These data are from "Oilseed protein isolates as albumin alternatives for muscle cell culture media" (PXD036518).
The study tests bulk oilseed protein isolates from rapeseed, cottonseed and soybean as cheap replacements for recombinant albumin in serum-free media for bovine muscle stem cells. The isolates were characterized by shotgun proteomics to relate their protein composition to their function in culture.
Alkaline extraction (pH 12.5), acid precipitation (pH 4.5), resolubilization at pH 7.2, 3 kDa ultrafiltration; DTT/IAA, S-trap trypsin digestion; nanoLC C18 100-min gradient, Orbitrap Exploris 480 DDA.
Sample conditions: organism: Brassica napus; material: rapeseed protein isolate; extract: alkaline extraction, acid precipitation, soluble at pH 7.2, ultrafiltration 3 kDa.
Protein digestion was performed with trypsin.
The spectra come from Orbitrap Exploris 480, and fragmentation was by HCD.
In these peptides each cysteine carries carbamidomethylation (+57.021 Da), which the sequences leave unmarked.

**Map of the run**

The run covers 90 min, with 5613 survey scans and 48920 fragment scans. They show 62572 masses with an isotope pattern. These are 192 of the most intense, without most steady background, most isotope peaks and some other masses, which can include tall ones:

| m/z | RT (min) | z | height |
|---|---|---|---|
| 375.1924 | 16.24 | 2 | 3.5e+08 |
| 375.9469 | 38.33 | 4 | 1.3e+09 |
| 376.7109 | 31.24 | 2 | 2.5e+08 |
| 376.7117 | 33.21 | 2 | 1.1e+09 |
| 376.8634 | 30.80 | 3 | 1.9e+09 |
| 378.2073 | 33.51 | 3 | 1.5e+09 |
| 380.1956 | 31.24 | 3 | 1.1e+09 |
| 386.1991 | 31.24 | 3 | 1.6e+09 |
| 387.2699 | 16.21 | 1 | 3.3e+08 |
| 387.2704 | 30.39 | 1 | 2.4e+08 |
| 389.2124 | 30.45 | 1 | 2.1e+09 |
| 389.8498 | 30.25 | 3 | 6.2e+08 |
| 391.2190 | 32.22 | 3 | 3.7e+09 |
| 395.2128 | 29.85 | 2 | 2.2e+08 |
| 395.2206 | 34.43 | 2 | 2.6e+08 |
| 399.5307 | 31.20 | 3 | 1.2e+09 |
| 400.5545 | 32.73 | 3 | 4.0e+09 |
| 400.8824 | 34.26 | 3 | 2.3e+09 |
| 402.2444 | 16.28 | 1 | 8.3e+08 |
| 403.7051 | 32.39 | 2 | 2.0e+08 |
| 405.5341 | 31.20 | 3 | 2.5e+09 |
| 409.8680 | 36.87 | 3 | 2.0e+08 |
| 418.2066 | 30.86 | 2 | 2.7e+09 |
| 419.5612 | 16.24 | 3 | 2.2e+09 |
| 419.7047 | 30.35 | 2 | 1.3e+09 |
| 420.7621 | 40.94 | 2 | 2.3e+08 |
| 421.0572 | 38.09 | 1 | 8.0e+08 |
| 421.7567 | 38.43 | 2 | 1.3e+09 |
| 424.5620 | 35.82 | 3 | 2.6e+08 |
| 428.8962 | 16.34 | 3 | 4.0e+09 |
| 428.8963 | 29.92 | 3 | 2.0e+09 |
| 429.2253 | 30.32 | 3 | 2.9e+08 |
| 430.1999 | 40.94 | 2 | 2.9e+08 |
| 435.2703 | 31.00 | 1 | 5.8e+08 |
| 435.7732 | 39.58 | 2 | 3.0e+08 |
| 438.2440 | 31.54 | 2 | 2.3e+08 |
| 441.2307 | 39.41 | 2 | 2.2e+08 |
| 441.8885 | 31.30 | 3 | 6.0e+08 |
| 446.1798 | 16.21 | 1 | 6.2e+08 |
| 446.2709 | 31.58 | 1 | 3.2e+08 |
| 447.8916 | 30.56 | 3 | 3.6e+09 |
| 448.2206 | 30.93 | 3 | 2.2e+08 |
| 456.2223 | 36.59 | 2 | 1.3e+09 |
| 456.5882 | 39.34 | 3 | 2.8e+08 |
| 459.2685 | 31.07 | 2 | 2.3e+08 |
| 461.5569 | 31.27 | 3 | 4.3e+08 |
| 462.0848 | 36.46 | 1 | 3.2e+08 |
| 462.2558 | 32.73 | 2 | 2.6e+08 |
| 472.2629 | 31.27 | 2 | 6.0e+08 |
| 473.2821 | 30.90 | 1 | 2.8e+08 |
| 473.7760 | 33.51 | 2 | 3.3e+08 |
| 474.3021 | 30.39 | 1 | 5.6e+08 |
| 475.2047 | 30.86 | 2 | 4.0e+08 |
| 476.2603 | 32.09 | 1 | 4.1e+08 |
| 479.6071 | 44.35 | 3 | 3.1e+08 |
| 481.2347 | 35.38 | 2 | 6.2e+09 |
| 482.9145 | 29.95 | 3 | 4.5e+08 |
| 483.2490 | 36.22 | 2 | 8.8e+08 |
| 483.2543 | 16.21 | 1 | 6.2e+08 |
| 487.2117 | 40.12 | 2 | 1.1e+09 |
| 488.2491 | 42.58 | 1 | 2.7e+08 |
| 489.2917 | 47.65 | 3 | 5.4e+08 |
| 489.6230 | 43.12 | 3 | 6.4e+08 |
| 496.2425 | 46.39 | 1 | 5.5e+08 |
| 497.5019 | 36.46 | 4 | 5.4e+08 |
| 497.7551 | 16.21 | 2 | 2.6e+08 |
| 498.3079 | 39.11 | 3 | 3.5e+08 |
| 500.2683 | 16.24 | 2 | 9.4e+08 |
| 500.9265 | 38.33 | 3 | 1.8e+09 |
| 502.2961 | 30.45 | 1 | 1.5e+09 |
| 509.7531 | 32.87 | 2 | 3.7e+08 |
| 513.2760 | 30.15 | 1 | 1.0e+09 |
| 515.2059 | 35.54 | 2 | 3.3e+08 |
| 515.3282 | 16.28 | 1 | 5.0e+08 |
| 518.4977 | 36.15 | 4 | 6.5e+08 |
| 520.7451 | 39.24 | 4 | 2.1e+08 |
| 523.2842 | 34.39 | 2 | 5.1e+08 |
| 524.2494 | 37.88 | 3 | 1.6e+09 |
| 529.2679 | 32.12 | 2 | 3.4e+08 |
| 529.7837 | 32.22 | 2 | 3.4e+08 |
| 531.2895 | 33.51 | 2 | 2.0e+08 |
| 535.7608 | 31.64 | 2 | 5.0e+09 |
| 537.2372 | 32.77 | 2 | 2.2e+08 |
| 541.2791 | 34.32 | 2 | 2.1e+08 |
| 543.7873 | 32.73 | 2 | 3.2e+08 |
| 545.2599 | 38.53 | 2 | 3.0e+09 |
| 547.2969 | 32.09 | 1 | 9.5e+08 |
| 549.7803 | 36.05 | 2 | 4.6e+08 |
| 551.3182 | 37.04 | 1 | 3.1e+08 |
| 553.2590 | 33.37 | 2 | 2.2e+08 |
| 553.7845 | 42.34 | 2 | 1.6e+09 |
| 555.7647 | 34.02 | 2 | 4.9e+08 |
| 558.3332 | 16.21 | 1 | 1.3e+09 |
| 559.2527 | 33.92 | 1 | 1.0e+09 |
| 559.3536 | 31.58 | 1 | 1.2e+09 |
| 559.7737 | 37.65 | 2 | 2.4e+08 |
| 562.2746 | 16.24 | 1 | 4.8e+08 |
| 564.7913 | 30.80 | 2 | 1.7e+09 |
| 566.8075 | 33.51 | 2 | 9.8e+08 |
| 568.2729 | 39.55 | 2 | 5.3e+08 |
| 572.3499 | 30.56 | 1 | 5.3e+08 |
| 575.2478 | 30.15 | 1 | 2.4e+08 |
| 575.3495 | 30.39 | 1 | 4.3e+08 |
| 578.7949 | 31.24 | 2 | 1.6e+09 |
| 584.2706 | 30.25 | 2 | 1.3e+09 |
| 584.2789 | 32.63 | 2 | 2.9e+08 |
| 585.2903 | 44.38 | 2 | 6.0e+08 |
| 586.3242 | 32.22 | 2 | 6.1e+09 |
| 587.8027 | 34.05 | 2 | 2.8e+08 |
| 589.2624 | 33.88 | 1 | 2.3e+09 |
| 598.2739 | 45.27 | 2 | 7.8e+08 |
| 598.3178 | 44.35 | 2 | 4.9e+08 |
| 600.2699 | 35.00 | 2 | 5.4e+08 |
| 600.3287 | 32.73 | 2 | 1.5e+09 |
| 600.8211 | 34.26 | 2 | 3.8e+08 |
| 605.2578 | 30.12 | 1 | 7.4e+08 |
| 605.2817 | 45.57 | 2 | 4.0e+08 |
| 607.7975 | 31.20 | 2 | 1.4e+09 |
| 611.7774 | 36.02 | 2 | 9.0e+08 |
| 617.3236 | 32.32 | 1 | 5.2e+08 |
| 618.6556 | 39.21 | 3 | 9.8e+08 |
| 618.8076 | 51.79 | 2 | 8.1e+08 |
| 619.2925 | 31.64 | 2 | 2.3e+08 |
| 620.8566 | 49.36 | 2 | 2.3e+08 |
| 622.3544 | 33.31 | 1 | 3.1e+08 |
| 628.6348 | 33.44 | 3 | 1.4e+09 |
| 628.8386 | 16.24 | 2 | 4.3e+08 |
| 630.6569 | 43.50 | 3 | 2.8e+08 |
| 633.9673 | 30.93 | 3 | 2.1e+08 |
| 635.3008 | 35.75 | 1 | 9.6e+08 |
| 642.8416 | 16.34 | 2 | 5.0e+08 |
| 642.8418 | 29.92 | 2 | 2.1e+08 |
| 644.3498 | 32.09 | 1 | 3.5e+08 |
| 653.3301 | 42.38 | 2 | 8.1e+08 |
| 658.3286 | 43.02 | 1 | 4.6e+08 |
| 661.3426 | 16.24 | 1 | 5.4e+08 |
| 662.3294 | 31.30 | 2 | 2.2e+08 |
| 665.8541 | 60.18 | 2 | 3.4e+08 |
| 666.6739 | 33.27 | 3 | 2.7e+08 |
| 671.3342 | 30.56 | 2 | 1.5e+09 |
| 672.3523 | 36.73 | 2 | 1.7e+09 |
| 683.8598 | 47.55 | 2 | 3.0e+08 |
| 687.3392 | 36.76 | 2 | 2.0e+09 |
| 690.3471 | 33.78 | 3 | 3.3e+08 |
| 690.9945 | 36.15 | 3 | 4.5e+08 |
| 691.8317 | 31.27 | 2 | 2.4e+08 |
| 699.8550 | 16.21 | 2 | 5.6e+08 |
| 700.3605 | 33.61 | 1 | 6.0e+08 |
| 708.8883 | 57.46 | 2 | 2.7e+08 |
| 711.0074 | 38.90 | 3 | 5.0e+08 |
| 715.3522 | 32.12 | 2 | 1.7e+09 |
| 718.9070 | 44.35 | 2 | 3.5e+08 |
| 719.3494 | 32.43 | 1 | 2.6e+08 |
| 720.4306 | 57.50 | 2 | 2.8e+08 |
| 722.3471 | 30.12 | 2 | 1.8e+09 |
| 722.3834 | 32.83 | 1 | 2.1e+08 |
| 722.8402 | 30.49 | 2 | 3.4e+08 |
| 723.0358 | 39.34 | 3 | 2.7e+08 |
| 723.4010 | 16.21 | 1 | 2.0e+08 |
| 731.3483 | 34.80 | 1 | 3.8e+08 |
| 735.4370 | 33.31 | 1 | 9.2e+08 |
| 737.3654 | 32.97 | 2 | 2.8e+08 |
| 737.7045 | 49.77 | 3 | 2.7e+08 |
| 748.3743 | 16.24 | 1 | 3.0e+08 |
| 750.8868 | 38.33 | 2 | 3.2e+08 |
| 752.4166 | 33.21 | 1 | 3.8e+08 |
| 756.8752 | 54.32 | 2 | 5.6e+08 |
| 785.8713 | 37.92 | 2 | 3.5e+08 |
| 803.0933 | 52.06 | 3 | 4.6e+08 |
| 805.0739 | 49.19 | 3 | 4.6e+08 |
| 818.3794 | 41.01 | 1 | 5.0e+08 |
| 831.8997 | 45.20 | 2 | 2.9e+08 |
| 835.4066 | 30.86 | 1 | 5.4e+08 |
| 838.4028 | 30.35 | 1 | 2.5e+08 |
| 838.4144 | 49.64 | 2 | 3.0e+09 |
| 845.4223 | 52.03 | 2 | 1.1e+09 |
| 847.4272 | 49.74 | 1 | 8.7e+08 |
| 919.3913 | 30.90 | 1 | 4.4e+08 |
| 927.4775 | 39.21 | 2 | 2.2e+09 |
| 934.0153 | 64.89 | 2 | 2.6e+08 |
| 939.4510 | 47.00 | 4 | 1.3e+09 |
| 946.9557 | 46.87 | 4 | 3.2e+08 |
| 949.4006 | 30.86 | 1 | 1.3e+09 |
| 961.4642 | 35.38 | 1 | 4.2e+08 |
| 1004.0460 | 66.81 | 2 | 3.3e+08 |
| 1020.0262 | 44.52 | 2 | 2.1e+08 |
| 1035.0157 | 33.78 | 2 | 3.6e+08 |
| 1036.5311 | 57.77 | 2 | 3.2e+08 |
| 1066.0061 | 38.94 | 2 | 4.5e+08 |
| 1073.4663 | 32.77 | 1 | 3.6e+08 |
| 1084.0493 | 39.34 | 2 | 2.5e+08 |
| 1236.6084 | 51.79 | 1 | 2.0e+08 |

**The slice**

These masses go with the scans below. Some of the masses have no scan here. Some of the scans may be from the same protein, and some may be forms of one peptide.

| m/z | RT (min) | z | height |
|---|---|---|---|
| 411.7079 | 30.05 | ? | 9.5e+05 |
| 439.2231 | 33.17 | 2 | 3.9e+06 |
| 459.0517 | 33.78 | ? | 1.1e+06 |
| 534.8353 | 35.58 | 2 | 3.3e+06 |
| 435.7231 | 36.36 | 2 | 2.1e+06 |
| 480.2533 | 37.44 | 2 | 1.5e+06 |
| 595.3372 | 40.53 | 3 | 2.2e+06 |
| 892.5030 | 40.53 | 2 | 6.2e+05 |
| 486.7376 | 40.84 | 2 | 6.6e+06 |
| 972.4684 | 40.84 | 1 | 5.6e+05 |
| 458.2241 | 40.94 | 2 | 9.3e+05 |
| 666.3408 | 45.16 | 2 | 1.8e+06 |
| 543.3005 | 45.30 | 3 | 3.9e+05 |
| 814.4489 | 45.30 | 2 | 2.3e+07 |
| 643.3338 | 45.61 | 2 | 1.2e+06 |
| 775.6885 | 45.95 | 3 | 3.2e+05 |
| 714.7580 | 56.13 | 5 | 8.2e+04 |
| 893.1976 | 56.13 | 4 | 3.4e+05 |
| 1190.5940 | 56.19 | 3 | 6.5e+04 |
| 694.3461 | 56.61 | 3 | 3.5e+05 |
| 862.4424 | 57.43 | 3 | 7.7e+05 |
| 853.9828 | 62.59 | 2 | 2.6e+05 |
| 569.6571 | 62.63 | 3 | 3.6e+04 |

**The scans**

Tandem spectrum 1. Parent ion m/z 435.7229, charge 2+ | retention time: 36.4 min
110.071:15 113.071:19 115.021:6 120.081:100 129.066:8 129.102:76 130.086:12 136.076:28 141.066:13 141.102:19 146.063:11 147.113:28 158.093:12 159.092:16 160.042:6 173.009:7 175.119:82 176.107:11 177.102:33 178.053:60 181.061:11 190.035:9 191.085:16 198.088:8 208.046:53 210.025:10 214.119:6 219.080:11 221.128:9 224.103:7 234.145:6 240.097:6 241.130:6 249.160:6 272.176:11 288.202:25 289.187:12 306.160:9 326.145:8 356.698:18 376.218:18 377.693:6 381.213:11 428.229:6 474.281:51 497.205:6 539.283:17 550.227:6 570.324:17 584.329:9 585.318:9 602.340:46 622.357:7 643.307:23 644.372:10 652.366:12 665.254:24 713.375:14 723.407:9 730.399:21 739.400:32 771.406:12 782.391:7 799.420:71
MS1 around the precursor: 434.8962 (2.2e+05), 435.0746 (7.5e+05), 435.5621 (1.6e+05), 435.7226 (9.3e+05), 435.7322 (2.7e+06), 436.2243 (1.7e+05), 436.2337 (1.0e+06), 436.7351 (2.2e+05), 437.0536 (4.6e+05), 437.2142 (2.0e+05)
Ion assignments: y1 +K = 147.113; y3 +AA = 289.187; y4 +S = 376.218; y5 +Y = 539.283; y6 +L = 652.366; y7 +S = 739.400; b2 +MS = 219.080; y1-H2O = 129.102; y1-NH3 = 130.086; a2 = 191.085; imm(Y) = 136.076
Candidate: MSLYSAAK, likely; alternatively MSIYAASK, long shot
Protein: 3-oxoacyl-[acyl-carrier-protein] reductase (HID58_052830, A0ABQ8AD24), if the peptide is right

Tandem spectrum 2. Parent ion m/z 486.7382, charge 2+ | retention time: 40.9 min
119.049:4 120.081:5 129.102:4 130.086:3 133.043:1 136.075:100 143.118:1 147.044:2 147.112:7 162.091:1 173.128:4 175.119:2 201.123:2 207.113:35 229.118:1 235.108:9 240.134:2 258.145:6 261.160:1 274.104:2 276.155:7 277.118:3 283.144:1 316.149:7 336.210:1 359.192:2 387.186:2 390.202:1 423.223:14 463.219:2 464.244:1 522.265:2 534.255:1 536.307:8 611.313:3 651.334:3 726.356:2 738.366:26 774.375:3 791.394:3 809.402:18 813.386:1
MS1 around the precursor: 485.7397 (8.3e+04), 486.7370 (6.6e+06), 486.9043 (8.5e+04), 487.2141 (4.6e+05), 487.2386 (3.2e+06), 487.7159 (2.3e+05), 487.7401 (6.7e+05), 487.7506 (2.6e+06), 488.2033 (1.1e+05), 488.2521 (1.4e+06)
Ion assignments: y1 +K = 147.112; y2 +E = 276.155; y3 +F = 423.223; y4 +I = 536.307; y5 +D = 651.334; y6 +S = 738.366; y7 +A = 809.402; b2 +YA = 235.108; y1-H2O = 129.102; y1-NH3 = 130.086; y2-H2O = 258.145; y7-H2O = 791.394; a2 = 207.113; int(DI-CO) = 201.123; int(DI) = 229.118; int(IF) = 261.160; int(ASD) = 274.104; int(FE) = 277.118; int(SDI) = 316.149; int(ASDI) = 387.186; int(IFE) = 390.202; int(SDIF) = 463.219; imm(F) = 120.081; imm(Y) = 136.075
Candidate: YASDIFEK, near certain
Protein: Superoxide dismutase (BnaA09g35800D, A0A078GPU8)

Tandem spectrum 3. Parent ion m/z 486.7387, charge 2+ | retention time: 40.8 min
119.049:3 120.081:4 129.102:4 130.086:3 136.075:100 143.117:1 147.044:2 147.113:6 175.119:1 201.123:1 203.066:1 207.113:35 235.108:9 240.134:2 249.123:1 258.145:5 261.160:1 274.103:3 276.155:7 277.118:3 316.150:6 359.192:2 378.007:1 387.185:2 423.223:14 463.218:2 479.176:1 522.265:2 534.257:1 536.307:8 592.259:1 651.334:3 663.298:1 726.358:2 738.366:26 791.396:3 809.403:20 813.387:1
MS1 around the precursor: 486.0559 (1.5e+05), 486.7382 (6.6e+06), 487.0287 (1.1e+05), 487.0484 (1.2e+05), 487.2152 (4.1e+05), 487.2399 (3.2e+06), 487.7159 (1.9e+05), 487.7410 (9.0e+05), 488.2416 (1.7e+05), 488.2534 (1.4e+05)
The same precursor as scan 2 and at about the same time. The peaks in common include scan 2's b2, y1, y2, y3, y4, y5, y6 and y7.
Ion assignments: y1 +K = 147.113; y2 +E = 276.155; y3 +F = 423.223; y4 +I = 536.307; y5 +D = 651.334; y6 +S = 738.366; y7 +A = 809.403; b2 +YA = 235.108; y1-H2O = 129.102; y1-NH3 = 130.086; y2-H2O = 258.145; y7-H2O = 791.396; a2 = 207.113; int(SD) = 203.066; int(FE-CO) = 249.123; int(IF) = 261.160; int(ASD) = 274.103; int(FE) = 277.118; int(SDI) = 316.150; int(ASDI) = 387.185; int(SDIF) = 463.218; imm(F) = 120.081; imm(Y) = 136.075
Candidate: YASDIFEK, near certain
Protein: Superoxide dismutase (BnaA09g35800D, A0A078GPU8)

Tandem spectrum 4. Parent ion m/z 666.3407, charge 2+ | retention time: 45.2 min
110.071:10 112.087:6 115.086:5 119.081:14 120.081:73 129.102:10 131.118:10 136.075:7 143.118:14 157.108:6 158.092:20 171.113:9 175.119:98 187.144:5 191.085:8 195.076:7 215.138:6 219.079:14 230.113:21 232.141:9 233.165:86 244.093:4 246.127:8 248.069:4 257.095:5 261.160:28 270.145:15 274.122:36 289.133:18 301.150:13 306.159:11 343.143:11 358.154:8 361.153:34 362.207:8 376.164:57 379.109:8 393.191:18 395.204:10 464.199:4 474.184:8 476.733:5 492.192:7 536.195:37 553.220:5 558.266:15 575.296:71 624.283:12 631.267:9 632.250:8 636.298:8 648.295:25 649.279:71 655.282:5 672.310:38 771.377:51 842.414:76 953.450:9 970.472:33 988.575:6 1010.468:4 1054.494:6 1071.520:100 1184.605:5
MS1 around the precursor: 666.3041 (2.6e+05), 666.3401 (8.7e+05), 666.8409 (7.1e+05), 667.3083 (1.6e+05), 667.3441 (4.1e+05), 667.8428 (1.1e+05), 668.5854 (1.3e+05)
Ion assignments: y1 +R = 175.119; y2 +G = 232.141; y3 +Y = 395.204; y4 +Y = 558.266; y5 +N = 672.310; y6 +V = 771.377; y7 +A = 842.414; y8 +Q = 970.472; y9 +T = 1071.520; y10 +I = 1184.605; b2 +FI = 261.160; b3 +T = 362.207; y1-H2O = 157.108; y1-NH3 = 158.092; y5-NH3 = 655.282; y8-NH3 = 953.450; y9-NH3 = 1054.494; a2 = 233.165; int(AV-CO) = 143.118; int(AV) = 171.113; int(IT-CO) = 187.144; int(IT) = 215.138; int(TQ) = 230.113; int(TQA) = 301.150; imm(R-NH3) = 112.087; imm(F) = 120.081; imm(Y) = 136.075
Candidate: FITQAVNYYGR, near certain
Protein: 3-oxoacyl-[acyl-carrier-protein] reductase (HID58_052830, A0ABQ8AD24)

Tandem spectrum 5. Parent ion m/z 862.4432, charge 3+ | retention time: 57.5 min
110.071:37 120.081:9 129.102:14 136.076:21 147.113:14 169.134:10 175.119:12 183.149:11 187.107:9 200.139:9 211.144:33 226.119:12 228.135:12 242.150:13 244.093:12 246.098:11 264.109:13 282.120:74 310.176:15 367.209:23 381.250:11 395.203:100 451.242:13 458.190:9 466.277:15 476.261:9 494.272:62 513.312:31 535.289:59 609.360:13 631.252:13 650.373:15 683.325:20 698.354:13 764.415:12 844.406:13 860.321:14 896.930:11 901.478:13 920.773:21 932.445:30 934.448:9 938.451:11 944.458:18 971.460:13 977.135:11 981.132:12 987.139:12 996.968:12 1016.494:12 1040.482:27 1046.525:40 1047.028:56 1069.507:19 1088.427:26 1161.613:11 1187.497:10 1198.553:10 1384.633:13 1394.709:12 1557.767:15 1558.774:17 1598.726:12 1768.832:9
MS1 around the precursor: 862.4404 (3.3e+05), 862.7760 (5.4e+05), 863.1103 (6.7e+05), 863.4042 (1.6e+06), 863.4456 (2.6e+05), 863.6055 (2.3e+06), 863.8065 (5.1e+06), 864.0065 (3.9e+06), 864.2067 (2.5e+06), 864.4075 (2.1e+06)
Ion assignments: y1 +K = 147.113; y2 +Y = 310.176; y4 +PQ = 535.289; y5 +Y = 698.354; y7 +AY = 932.445; y8 +H = 1069.507; y9 +E = 1198.553; y10 +W = 1384.633; y12 +DV = 1598.726; y14 +GI = 1768.832; y17++ +PLI = 1046.525; b3 +GSH = 282.120; b4 +L = 395.203; b5 +V = 494.272; y1-H2O = 129.102; b3-H2O = 264.109; b5-H2O = 476.261; a4 = 367.209; a5 = 466.277; int(PL-CO) = 183.149; int(PL) = 211.144; int(PQ) = 226.119; int(PLIG) = 381.250; int(PLIGID) = 609.360; imm(H) = 110.071; imm(Y) = 136.076; y17++ M+1 = 1047.028
Candidate: GSHLVPLIGIDVWEHAYYPQYK, near certain
Protein: Superoxide dismutase (BnaA09g35800D, A0A078GPU8)

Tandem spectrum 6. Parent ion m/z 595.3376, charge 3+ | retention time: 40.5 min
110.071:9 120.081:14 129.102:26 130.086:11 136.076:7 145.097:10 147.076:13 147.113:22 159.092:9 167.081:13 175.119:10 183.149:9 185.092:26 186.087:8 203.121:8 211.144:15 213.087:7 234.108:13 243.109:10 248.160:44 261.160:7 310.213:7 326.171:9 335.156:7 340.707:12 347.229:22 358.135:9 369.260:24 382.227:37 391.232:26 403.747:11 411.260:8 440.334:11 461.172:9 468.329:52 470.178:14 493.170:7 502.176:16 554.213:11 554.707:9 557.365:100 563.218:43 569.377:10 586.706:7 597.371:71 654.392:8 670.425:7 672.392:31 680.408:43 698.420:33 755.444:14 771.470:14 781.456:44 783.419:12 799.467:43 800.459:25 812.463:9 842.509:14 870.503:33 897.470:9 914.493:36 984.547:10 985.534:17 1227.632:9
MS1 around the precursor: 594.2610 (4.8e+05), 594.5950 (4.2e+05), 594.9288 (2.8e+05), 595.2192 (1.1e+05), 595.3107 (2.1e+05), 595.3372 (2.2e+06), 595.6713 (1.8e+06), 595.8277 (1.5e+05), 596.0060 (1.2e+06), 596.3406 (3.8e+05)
Ion assignments: y1 +K = 147.113; y2 +T = 248.160; y3 +V = 347.229; y5 +PL = 557.365; y6 +D = 672.392; y8 +NQ = 914.493; y9 +A = 985.534; b3 +RLV = 369.260; b4 +V = 468.329; b5 +E = 597.371; b6 +T = 698.420; b7 +T = 799.467; b8 +A = 870.503; b9 +N = 984.547; b11 +QD = 1227.632; y1-H2O = 129.102; y1-NH3 = 130.086; y7-NH3 = 783.419; y8-NH3 = 897.470; b6-H2O = 680.408; b6-H2O++ = 340.707; b7-H2O = 781.456; b7-H2O++ = 391.232; a4 = 440.334; a5 = 569.377; a6 = 670.425; a7 = 771.470; a8 = 842.509; int(PL-CO) = 183.149; int(DP-CO) = 185.092; int(AN) = 186.087; int(PL) = 211.144; int(DP) = 213.087; int(NQ) = 243.109; int(PLV) = 310.213; int(DPL) = 326.171; int(NQD) = 358.135; int(PLVT) = 411.260
Candidate: RLVVETTANQDPLVTK, near certain
Protein: Superoxide dismutase (BnaA09g35800D, A0A078GPU8)

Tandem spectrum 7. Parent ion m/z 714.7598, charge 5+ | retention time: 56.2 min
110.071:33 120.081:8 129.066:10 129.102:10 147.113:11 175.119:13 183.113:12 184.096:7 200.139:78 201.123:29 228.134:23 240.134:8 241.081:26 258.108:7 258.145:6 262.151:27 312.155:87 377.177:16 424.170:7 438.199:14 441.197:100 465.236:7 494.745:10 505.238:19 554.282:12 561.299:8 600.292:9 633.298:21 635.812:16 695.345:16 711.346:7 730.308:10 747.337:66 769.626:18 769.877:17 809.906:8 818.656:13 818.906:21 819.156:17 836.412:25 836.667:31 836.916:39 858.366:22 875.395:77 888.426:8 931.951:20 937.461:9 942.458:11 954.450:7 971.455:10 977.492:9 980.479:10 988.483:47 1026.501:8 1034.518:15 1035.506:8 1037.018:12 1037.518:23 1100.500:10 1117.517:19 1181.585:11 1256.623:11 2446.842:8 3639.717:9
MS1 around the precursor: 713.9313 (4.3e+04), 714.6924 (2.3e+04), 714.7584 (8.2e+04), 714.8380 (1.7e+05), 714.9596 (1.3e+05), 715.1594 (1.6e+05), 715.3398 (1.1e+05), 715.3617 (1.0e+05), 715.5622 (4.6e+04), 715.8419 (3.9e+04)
Ion assignments: y1 +K = 147.113; y8 = 977.492; y9 +G = 1034.518; y10 +F = 1181.585; y12++ +AH = 695.345; y16++ = 888.426; y17++ +S = 931.951; y18++ +L = 988.483; y19++ +P = 1037.018; b2 +NL = 228.134; y1-H2O = 129.102; y2-NH3 = 258.145; y15-NH3++ = 836.412; a2 = 200.139; int(PPQD) = 438.199; imm(H) = 110.071; imm(F) = 120.081; y15-NH3++ M+1 = 836.916; y19++ M+1 = 1037.518
Candidate: NLAPVHEGGGKPPQDPLSSAIDAHFGSLEELMQK, very likely
Protein: Superoxide dismutase (BnaA09g35800D, A0A078GPU8)

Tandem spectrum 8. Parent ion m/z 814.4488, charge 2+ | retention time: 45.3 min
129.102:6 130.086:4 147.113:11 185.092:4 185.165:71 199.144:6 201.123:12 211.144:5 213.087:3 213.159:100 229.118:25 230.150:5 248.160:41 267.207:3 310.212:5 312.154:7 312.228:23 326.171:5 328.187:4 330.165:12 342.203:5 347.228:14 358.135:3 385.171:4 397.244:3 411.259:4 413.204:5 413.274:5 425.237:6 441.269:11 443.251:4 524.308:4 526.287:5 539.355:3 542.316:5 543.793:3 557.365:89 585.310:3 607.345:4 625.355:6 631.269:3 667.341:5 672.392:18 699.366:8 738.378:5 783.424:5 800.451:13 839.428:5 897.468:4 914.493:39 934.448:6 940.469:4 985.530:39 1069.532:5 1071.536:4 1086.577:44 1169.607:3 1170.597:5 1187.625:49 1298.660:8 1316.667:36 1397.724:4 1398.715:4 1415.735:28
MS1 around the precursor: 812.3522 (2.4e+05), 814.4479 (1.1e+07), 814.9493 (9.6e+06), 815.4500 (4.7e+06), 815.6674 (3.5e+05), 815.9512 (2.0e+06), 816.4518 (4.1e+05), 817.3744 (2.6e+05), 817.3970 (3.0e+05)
Relative to scan 6, the neutral mass is about 156.11 Da lighter. Shared peaks include that scan's y1, y2, y3, y5, y6, y8 and y9. Moved by the same mass: scan 6's b4 to 312.228 (b3 here), b5 to 441.269 (b4 here), b6 to 542.316 (b5 here), b11 to 1071.536 (b10 here).
Ion assignments: y1 +K = 147.113; y2 +T = 248.160; y3 +V = 347.228; y5 +PL = 557.365; y6 +D = 672.392; y7 +Q = 800.451; y8 +N = 914.493; y9 +A = 985.530; y10 +T = 1086.577; y10++ = 543.793; y11 +T = 1187.625; y12 +E = 1316.667; y13 +V = 1415.735; b2 +LV = 213.159; b3 +V = 312.228; b4 +E = 441.269; b5 +T = 542.316; b10 = 1071.536; y1-H2O = 129.102; y1-NH3 = 130.086; y2-H2O = 230.150; y5-H2O = 539.355; y7-NH3 = 783.424; y8-NH3 = 897.468; y11-H2O = 1169.607; y11-NH3 = 1170.597; y11-H2O++ = 585.310; y12-H2O = 1298.660; y13-H2O = 1397.724; y13-NH3 = 1398.715; y13-H2O++ = 699.366; b5-H2O = 524.308; b6-H2O = 625.355; a2 = 185.165; a4 = 413.274; int(DP-CO) = 185.092; int(VV) = 199.144; int(VT) = 201.123; int(PL) = 211.144; int(DP) = 213.087; int(VE) = 229.118; int(PLV) = 310.212; int(VET-H2O) = 312.154; int(DPL) = 326.171; int(VVE) = 328.187; int(VET) = 330.165; int(NQD) = 358.135; int(PLVT) = 411.259; int(DPLV) = 425.237
Candidate: LVVETTANQDPLVTK, near certain
Protein: Superoxide dismutase (BnaA09g35800D, A0A078GPU8)

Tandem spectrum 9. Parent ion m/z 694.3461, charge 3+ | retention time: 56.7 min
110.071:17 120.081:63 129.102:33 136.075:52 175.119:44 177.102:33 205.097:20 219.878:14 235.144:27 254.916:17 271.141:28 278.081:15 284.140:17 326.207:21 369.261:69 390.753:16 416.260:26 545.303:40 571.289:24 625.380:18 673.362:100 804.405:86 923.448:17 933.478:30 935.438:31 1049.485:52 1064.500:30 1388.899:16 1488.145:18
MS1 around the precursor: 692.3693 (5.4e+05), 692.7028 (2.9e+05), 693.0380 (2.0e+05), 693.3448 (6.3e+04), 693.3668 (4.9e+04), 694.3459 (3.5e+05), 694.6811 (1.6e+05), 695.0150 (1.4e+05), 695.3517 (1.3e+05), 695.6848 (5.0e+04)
Ion assignments: y1 +R = 175.119; y3 +IQ = 416.260; y4 +E = 545.303; y5 +Q = 673.362; y6 +M = 804.405; y7 +M = 935.438; y8 +N = 1049.485; b2 +GF = 205.097; b8 = 933.478; a2 = 177.102; imm(F) = 120.081
Candidate: GFLKQPDFVNMMQEIQR, near certain
Protein: STI1 domain-containing protein (HID58_085698, A0ABQ7XNB8)

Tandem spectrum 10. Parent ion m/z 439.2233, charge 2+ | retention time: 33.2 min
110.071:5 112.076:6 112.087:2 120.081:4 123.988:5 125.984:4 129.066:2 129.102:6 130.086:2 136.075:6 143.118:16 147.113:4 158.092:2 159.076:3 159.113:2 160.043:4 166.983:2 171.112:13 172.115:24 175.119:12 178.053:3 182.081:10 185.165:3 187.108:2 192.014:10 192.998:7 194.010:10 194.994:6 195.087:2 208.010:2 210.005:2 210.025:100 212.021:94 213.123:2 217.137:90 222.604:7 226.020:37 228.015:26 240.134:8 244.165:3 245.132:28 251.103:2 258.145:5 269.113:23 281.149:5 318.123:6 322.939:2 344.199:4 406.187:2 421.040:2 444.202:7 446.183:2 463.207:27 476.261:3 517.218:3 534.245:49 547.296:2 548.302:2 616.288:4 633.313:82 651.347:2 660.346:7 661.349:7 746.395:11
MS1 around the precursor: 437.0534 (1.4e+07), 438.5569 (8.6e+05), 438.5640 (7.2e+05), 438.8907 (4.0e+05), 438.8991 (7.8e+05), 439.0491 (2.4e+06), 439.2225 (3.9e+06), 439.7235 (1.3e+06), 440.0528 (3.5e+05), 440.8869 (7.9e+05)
Ion assignments: y1 +R = 175.119; y3 +AC = 406.187; y4 +G = 463.207; y5 +A = 534.245; y6 +V = 633.313; y7 +I = 746.395; b2 +MI = 245.132; b3 +V = 344.199; y1-NH3 = 158.092; y2-NH3 = 318.123; y4-NH3 = 446.183; y5-NH3 = 517.218; y6-NH3 = 616.288; a2 = 217.137; imm(R-NH3) = 112.087
Candidate: MIVAGACR, near certain
Protein: 3-oxoacyl-[acyl-carrier-protein] reductase (HID58_052830, A0ABQ8AD24)

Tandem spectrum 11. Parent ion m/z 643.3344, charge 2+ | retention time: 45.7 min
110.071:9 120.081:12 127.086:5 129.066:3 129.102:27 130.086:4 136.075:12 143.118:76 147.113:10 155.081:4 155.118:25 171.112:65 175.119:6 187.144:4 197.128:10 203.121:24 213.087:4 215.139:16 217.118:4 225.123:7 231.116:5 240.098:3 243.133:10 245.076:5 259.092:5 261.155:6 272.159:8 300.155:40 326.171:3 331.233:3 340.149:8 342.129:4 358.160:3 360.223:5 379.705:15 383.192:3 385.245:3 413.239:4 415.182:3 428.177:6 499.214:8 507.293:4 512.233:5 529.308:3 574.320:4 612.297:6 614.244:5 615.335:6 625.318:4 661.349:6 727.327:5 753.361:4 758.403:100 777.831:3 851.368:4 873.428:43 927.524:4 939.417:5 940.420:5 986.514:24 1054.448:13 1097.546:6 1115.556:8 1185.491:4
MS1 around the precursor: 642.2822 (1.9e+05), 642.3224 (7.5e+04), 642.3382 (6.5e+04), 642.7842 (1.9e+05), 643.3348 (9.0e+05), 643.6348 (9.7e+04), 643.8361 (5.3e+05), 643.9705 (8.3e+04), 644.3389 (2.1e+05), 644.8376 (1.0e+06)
Ion assignments: y1 +K = 147.113; y3 +AL = 331.233; y5 +NE = 574.320; y6 +S = 661.349; y7 +P = 758.403; y7++ = 379.705; y8 +D = 873.428; y9 +I = 986.514; y10 +E = 1115.556; b2 +GL = 171.112; b3 +E = 300.155; b4 +I = 413.239; b6 +DP = 625.318; y1-H2O = 129.102; y1-NH3 = 130.086; y10-H2O = 1097.546; a2 = 143.118; a3 = 272.159; a4 = 385.245; int(DP) = 213.087; int(LE-CO) = 215.139; int(LE-H2O) = 225.123; int(LE) = 243.133; int(IDP) = 326.171; int(EID-H2O) = 340.149; int(EID) = 358.160; int(PSNE) = 428.177; int(PSNEA) = 499.214; int(PSNEAL) = 612.297
Candidate: GLEIDPSNEALK, near certain
Protein: STI1 domain-containing protein (HID58_085698, A0ABQ7XNB8)

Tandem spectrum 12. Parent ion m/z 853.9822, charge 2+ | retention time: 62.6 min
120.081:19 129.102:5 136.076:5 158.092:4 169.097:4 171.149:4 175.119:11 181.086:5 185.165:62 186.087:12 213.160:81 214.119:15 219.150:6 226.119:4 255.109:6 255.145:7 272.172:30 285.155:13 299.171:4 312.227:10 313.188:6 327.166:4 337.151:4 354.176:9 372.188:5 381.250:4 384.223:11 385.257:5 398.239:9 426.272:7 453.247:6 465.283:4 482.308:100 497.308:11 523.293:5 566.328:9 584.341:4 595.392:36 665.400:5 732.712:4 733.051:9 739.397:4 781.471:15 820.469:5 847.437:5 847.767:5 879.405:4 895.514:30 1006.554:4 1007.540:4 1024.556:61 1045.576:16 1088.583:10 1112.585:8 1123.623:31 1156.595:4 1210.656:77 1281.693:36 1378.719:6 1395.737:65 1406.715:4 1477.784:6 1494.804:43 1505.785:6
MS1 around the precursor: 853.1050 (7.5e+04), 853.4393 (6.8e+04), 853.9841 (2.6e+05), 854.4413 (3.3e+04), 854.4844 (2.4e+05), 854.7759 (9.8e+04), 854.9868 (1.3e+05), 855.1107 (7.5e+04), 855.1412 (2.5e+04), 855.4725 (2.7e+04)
Ion assignments: y1 +R = 175.119; y2 +P = 272.172; y3 +L = 385.257; y4 +P = 482.308; y5 +L = 595.392; y6 +W = 781.471; y7 +N = 895.514; y8 +E = 1024.556; y9 +V = 1123.623; y10 +S = 1210.656; y11 +A = 1281.693; y12 +N = 1395.737; y13 +V = 1494.804; b2 +IV = 213.160; b3 +V = 312.227; b4 +N = 426.272; b5 +A = 497.308; b6 +S = 584.341; y1-NH3 = 158.092; y2-NH3 = 255.145; y4-NH3 = 465.283; y8-H2O = 1006.554; y12-NH3 = 1378.719; y13-NH3 = 1477.784; y13-NH3++ = 739.397; b6-H2O = 566.328; b7-H2O = 665.400; a2 = 185.165; int(NA) = 186.087; int(VN) = 214.119; int(VNA) = 285.155; int(VVN) = 313.188; int(VNAS) = 372.188; int(VVNA) = 384.223
Candidate: IVVNASVENWLPLPR, very likely; alternatively VIVNASVENWLPLPR, long shot
Protein: 3-oxoacyl-[acyl-carrier-protein] reductase (HID58_052830, A0ABQ8AD24)

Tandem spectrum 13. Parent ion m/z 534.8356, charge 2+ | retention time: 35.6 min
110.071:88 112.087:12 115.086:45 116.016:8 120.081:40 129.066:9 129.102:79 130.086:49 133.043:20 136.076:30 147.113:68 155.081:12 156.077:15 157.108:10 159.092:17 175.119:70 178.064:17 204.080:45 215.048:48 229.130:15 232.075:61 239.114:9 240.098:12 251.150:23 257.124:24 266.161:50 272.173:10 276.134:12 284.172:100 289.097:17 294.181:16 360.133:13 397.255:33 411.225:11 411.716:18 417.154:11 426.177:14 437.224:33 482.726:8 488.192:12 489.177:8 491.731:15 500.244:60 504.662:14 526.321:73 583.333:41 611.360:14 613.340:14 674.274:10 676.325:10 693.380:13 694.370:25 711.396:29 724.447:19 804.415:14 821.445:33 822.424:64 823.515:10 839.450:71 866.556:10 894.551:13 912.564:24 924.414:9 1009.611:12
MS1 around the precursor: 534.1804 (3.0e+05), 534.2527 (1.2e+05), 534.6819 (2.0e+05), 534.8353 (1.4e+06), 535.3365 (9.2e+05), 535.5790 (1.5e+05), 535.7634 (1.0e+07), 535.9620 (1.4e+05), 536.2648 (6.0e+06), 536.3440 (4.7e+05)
Ion assignments: y1 +R = 175.119; y9 = 912.564; b6 = 611.360; b7 +L = 724.447; b8 +V = 823.515; b9 +A = 894.551; y1-H2O = 157.108; y2-NH3 = 229.130; a9 = 866.556; parent-NH3++ = 526.321; imm(R-NH3) = 112.087
Candidate: RGANLVLVAR, very likely
Protein: 3-oxoacyl-[acyl-carrier-protein] reductase (HID58_052830, A0ABQ8AD24)
Further peaks fit a co-eluting peptide: ACQQWLHK [z=2] - y1 = 147.113; b2 = 232.075; y2 = 284.172; b3 = 360.133; y3 = 397.255; b4 = 488.192; y4 = 583.333; b5 = 674.274; y5 = 711.396; y6 = 839.450; b7 = 924.414

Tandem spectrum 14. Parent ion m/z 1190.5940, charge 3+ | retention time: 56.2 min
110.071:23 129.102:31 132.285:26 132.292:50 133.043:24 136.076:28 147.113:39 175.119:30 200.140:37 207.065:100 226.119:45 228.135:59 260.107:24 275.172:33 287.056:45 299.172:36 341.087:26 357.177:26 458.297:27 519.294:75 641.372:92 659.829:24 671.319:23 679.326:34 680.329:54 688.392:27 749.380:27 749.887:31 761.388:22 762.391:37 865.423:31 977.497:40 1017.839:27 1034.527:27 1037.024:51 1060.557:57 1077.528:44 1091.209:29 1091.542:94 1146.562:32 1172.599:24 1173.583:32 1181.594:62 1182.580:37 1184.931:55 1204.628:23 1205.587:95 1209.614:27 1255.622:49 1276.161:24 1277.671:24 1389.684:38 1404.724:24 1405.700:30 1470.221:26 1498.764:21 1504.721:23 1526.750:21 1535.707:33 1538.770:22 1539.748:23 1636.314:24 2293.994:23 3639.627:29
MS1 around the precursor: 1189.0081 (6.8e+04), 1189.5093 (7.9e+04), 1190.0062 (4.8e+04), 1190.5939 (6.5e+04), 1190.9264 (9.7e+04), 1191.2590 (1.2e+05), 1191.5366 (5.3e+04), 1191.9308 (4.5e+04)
Same neutral mass as scan 7, in a different charge state and at about the same time. Shared peaks include scan 7's b2, y1, y8, y9, y10 and y19++.
Ion assignments: y1 +K = 147.113; y2 +Q = 275.172; y4 +LM = 519.294; y8 = 977.497; y9 +G = 1034.527; y10 +F = 1181.594; y11++ +H = 659.829; y12 +A = 1389.684; y13 +D = 1504.721; y19++ = 1037.024; y23++ = 1255.622; y31++ = 1636.314; y31+++ = 1091.209; b2 +NL = 228.135; b3 +A = 299.172; b7 = 761.388; b11 = 1060.557; b15++ = 749.380; y1-H2O = 129.102; a2 = 200.140; parent-NH3+++ = 1184.931; imm(H) = 110.071; b15++ M+1 = 749.887; y31+++ M+1 = 1091.542
Candidate: NLAPVHEGGGKPPQDPLSSAIDAHFGSLEELMQK, very likely
Protein: Superoxide dismutase (BnaA09g35800D, A0A078GPU8)

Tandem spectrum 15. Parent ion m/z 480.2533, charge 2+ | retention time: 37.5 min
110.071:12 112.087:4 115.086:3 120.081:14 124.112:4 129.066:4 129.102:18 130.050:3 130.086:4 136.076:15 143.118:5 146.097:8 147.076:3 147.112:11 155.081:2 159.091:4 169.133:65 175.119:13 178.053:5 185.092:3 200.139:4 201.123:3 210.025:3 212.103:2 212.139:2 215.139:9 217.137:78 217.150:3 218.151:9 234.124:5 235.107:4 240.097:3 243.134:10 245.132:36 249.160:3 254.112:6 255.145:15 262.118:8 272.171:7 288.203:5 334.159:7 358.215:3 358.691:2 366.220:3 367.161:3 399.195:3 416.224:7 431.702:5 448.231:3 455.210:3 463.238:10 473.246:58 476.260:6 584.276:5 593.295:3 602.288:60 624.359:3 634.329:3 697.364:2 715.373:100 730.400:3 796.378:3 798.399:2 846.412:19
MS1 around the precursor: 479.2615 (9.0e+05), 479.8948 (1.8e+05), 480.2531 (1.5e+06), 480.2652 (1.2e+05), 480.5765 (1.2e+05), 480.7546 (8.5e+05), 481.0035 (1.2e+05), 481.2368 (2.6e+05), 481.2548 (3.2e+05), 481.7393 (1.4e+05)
Ion assignments: y1 +R = 175.119; y2 +P = 272.171; y4 +GS = 416.224; y5 +G = 473.246; y6 +E = 602.288; y7 +L = 715.373; y8 +M = 846.412; b2 +LM = 245.132; b3 +L = 358.215; y2-NH3 = 255.145; y4-NH3 = 399.195; y6-H2O = 584.276; y7-H2O = 697.364; a2 = 217.137; int(SP) = 185.092; int(LE-CO) = 215.139; int(LE) = 243.134; imm(R-NH3) = 112.087
Candidate: LMLEGGSPR, near certain
Protein: 3-oxoacyl-[acyl-carrier-protein] reductase (HID58_052830, A0ABQ8AD24)

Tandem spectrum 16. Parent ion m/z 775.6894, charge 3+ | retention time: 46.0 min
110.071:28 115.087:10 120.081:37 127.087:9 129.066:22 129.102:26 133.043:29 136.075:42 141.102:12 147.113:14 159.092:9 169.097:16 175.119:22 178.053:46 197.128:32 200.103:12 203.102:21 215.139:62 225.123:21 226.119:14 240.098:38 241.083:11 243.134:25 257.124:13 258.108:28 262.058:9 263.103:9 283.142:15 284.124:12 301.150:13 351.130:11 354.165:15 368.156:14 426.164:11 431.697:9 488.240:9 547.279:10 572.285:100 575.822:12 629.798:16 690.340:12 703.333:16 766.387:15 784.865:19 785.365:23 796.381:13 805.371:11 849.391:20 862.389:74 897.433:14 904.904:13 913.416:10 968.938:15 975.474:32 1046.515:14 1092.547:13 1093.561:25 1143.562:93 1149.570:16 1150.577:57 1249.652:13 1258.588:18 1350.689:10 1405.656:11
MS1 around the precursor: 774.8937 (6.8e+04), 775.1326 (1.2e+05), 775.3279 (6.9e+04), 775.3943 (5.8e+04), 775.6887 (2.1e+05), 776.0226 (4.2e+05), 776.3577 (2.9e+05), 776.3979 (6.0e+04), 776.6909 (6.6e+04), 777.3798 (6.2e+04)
Ion assignments: y1 +K = 147.113; y5 = 690.340; y6 +D = 805.371; y7 +G = 862.389; y7++ = 431.697; y8 +I = 975.474; y8++ = 488.240; y9 +A = 1046.515; y10 +P = 1143.562; y10++ = 572.285; y11 +D = 1258.588; y11++ = 629.798; y12 +F = 1405.656; y12++ = 703.333; y13++ +Y = 784.865; y14++ +E = 849.391; y15++ +Q = 913.416; b2 +EL = 243.134; y1-H2O = 129.102; y15-NH3++ = 904.904; y16-NH3++ = 968.938; b2-H2O = 225.123; b3-H2O = 354.165; a2 = 215.139; int(PA-CO) = 141.102; int(PA) = 169.097; int(EQ-H2O) = 240.098; int(QQ) = 257.124; int(EQ) = 258.108; int(FD) = 263.103; int(DPA) = 284.124; int(YFD) = 426.164; imm(F) = 120.081; imm(Y) = 136.075; y13++ M+1 = 785.365
Candidate: ELEQQEYFDPAIGDEEREK, near certain
Protein: STI1 domain-containing protein (HID58_085698, A0ABQ7XNB8)

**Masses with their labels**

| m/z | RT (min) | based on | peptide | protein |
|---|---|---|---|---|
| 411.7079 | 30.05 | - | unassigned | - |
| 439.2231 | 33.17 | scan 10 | MIVAGACR | 3-oxoacyl-[acyl-carrier-protein] reductase (A0ABQ8AD24) |
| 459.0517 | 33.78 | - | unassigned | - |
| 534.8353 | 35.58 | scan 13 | RGANLVLVAR | 3-oxoacyl-[acyl-carrier-protein] reductase (A0ABQ8AD24) |
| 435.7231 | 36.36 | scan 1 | MSLYSAAK (uncertain) | 3-oxoacyl-[acyl-carrier-protein] reductase (A0ABQ8AD24), if the peptide is right |
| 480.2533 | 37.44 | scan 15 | LMLEGGSPR | 3-oxoacyl-[acyl-carrier-protein] reductase (A0ABQ8AD24) |
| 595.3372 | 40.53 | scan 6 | RLVVETTANQDPLVTK | Superoxide dismutase (A0A078GPU8) |
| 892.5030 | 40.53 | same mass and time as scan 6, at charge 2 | RLVVETTANQDPLVTK | Superoxide dismutase (A0A078GPU8) |
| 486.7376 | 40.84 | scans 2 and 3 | YASDIFEK | Superoxide dismutase (A0A078GPU8) |
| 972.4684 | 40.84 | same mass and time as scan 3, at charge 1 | YASDIFEK | Superoxide dismutase (A0A078GPU8) |
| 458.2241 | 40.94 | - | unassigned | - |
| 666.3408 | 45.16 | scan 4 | FITQAVNYYGR | 3-oxoacyl-[acyl-carrier-protein] reductase (A0ABQ8AD24) |
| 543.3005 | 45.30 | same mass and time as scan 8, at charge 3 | LVVETTANQDPLVTK | Superoxide dismutase (A0A078GPU8) |
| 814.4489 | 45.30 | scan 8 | LVVETTANQDPLVTK | Superoxide dismutase (A0A078GPU8) |
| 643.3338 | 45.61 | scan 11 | GLEIDPSNEALK | STI1 domain-containing protein (A0ABQ7XNB8) |
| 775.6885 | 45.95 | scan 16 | ELEQQEYFDPAIGDEEREK | STI1 domain-containing protein (A0ABQ7XNB8) |
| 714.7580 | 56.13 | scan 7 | NLAPVHEGGGKPPQDPLSSAIDAHFGSLEELMQK | Superoxide dismutase (A0A078GPU8) |
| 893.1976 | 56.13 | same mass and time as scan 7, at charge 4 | NLAPVHEGGGKPPQDPLSSAIDAHFGSLEELMQK | Superoxide dismutase (A0A078GPU8) |
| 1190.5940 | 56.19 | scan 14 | NLAPVHEGGGKPPQDPLSSAIDAHFGSLEELMQK | Superoxide dismutase (A0A078GPU8) |
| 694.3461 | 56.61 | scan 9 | GFLKQPDFVNMMQEIQR | STI1 domain-containing protein (A0ABQ7XNB8) |
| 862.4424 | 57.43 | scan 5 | GSHLVPLIGIDVWEHAYYPQYK | Superoxide dismutase (A0A078GPU8) |
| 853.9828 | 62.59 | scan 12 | IVVNASVENWLPLPR | 3-oxoacyl-[acyl-carrier-protein] reductase (A0ABQ8AD24) |
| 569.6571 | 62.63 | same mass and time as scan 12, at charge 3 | IVVNASVENWLPLPR | 3-oxoacyl-[acyl-carrier-protein] reductase (A0ABQ8AD24) |

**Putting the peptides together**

- Scans 2, 3, 5, 6, 7, 8 and 14: 5 peptides of Superoxide dismutase (BnaA09g35800D, A0A078GPU8). These scans cover residues 100-133, 157-194 and 212-219 of its 227 residues.
- Scans 4, 10, 12, 13 and 15: 5 peptides of 3-oxoacyl-[acyl-carrier-protein] reductase (HID58_052830, A0ABQ8AD24). These scans cover residues 72-81, 117-127, 181-195, 269-276 and 337-345 of its 463 residues. Scan 1 may belong here too.
- Scans 9, 11 and 16: 3 peptides of STI1 domain-containing protein (HID58_085698, A0ABQ7XNB8). These scans cover residues 144-155, 194-210 and 420-438 of its 621 residues.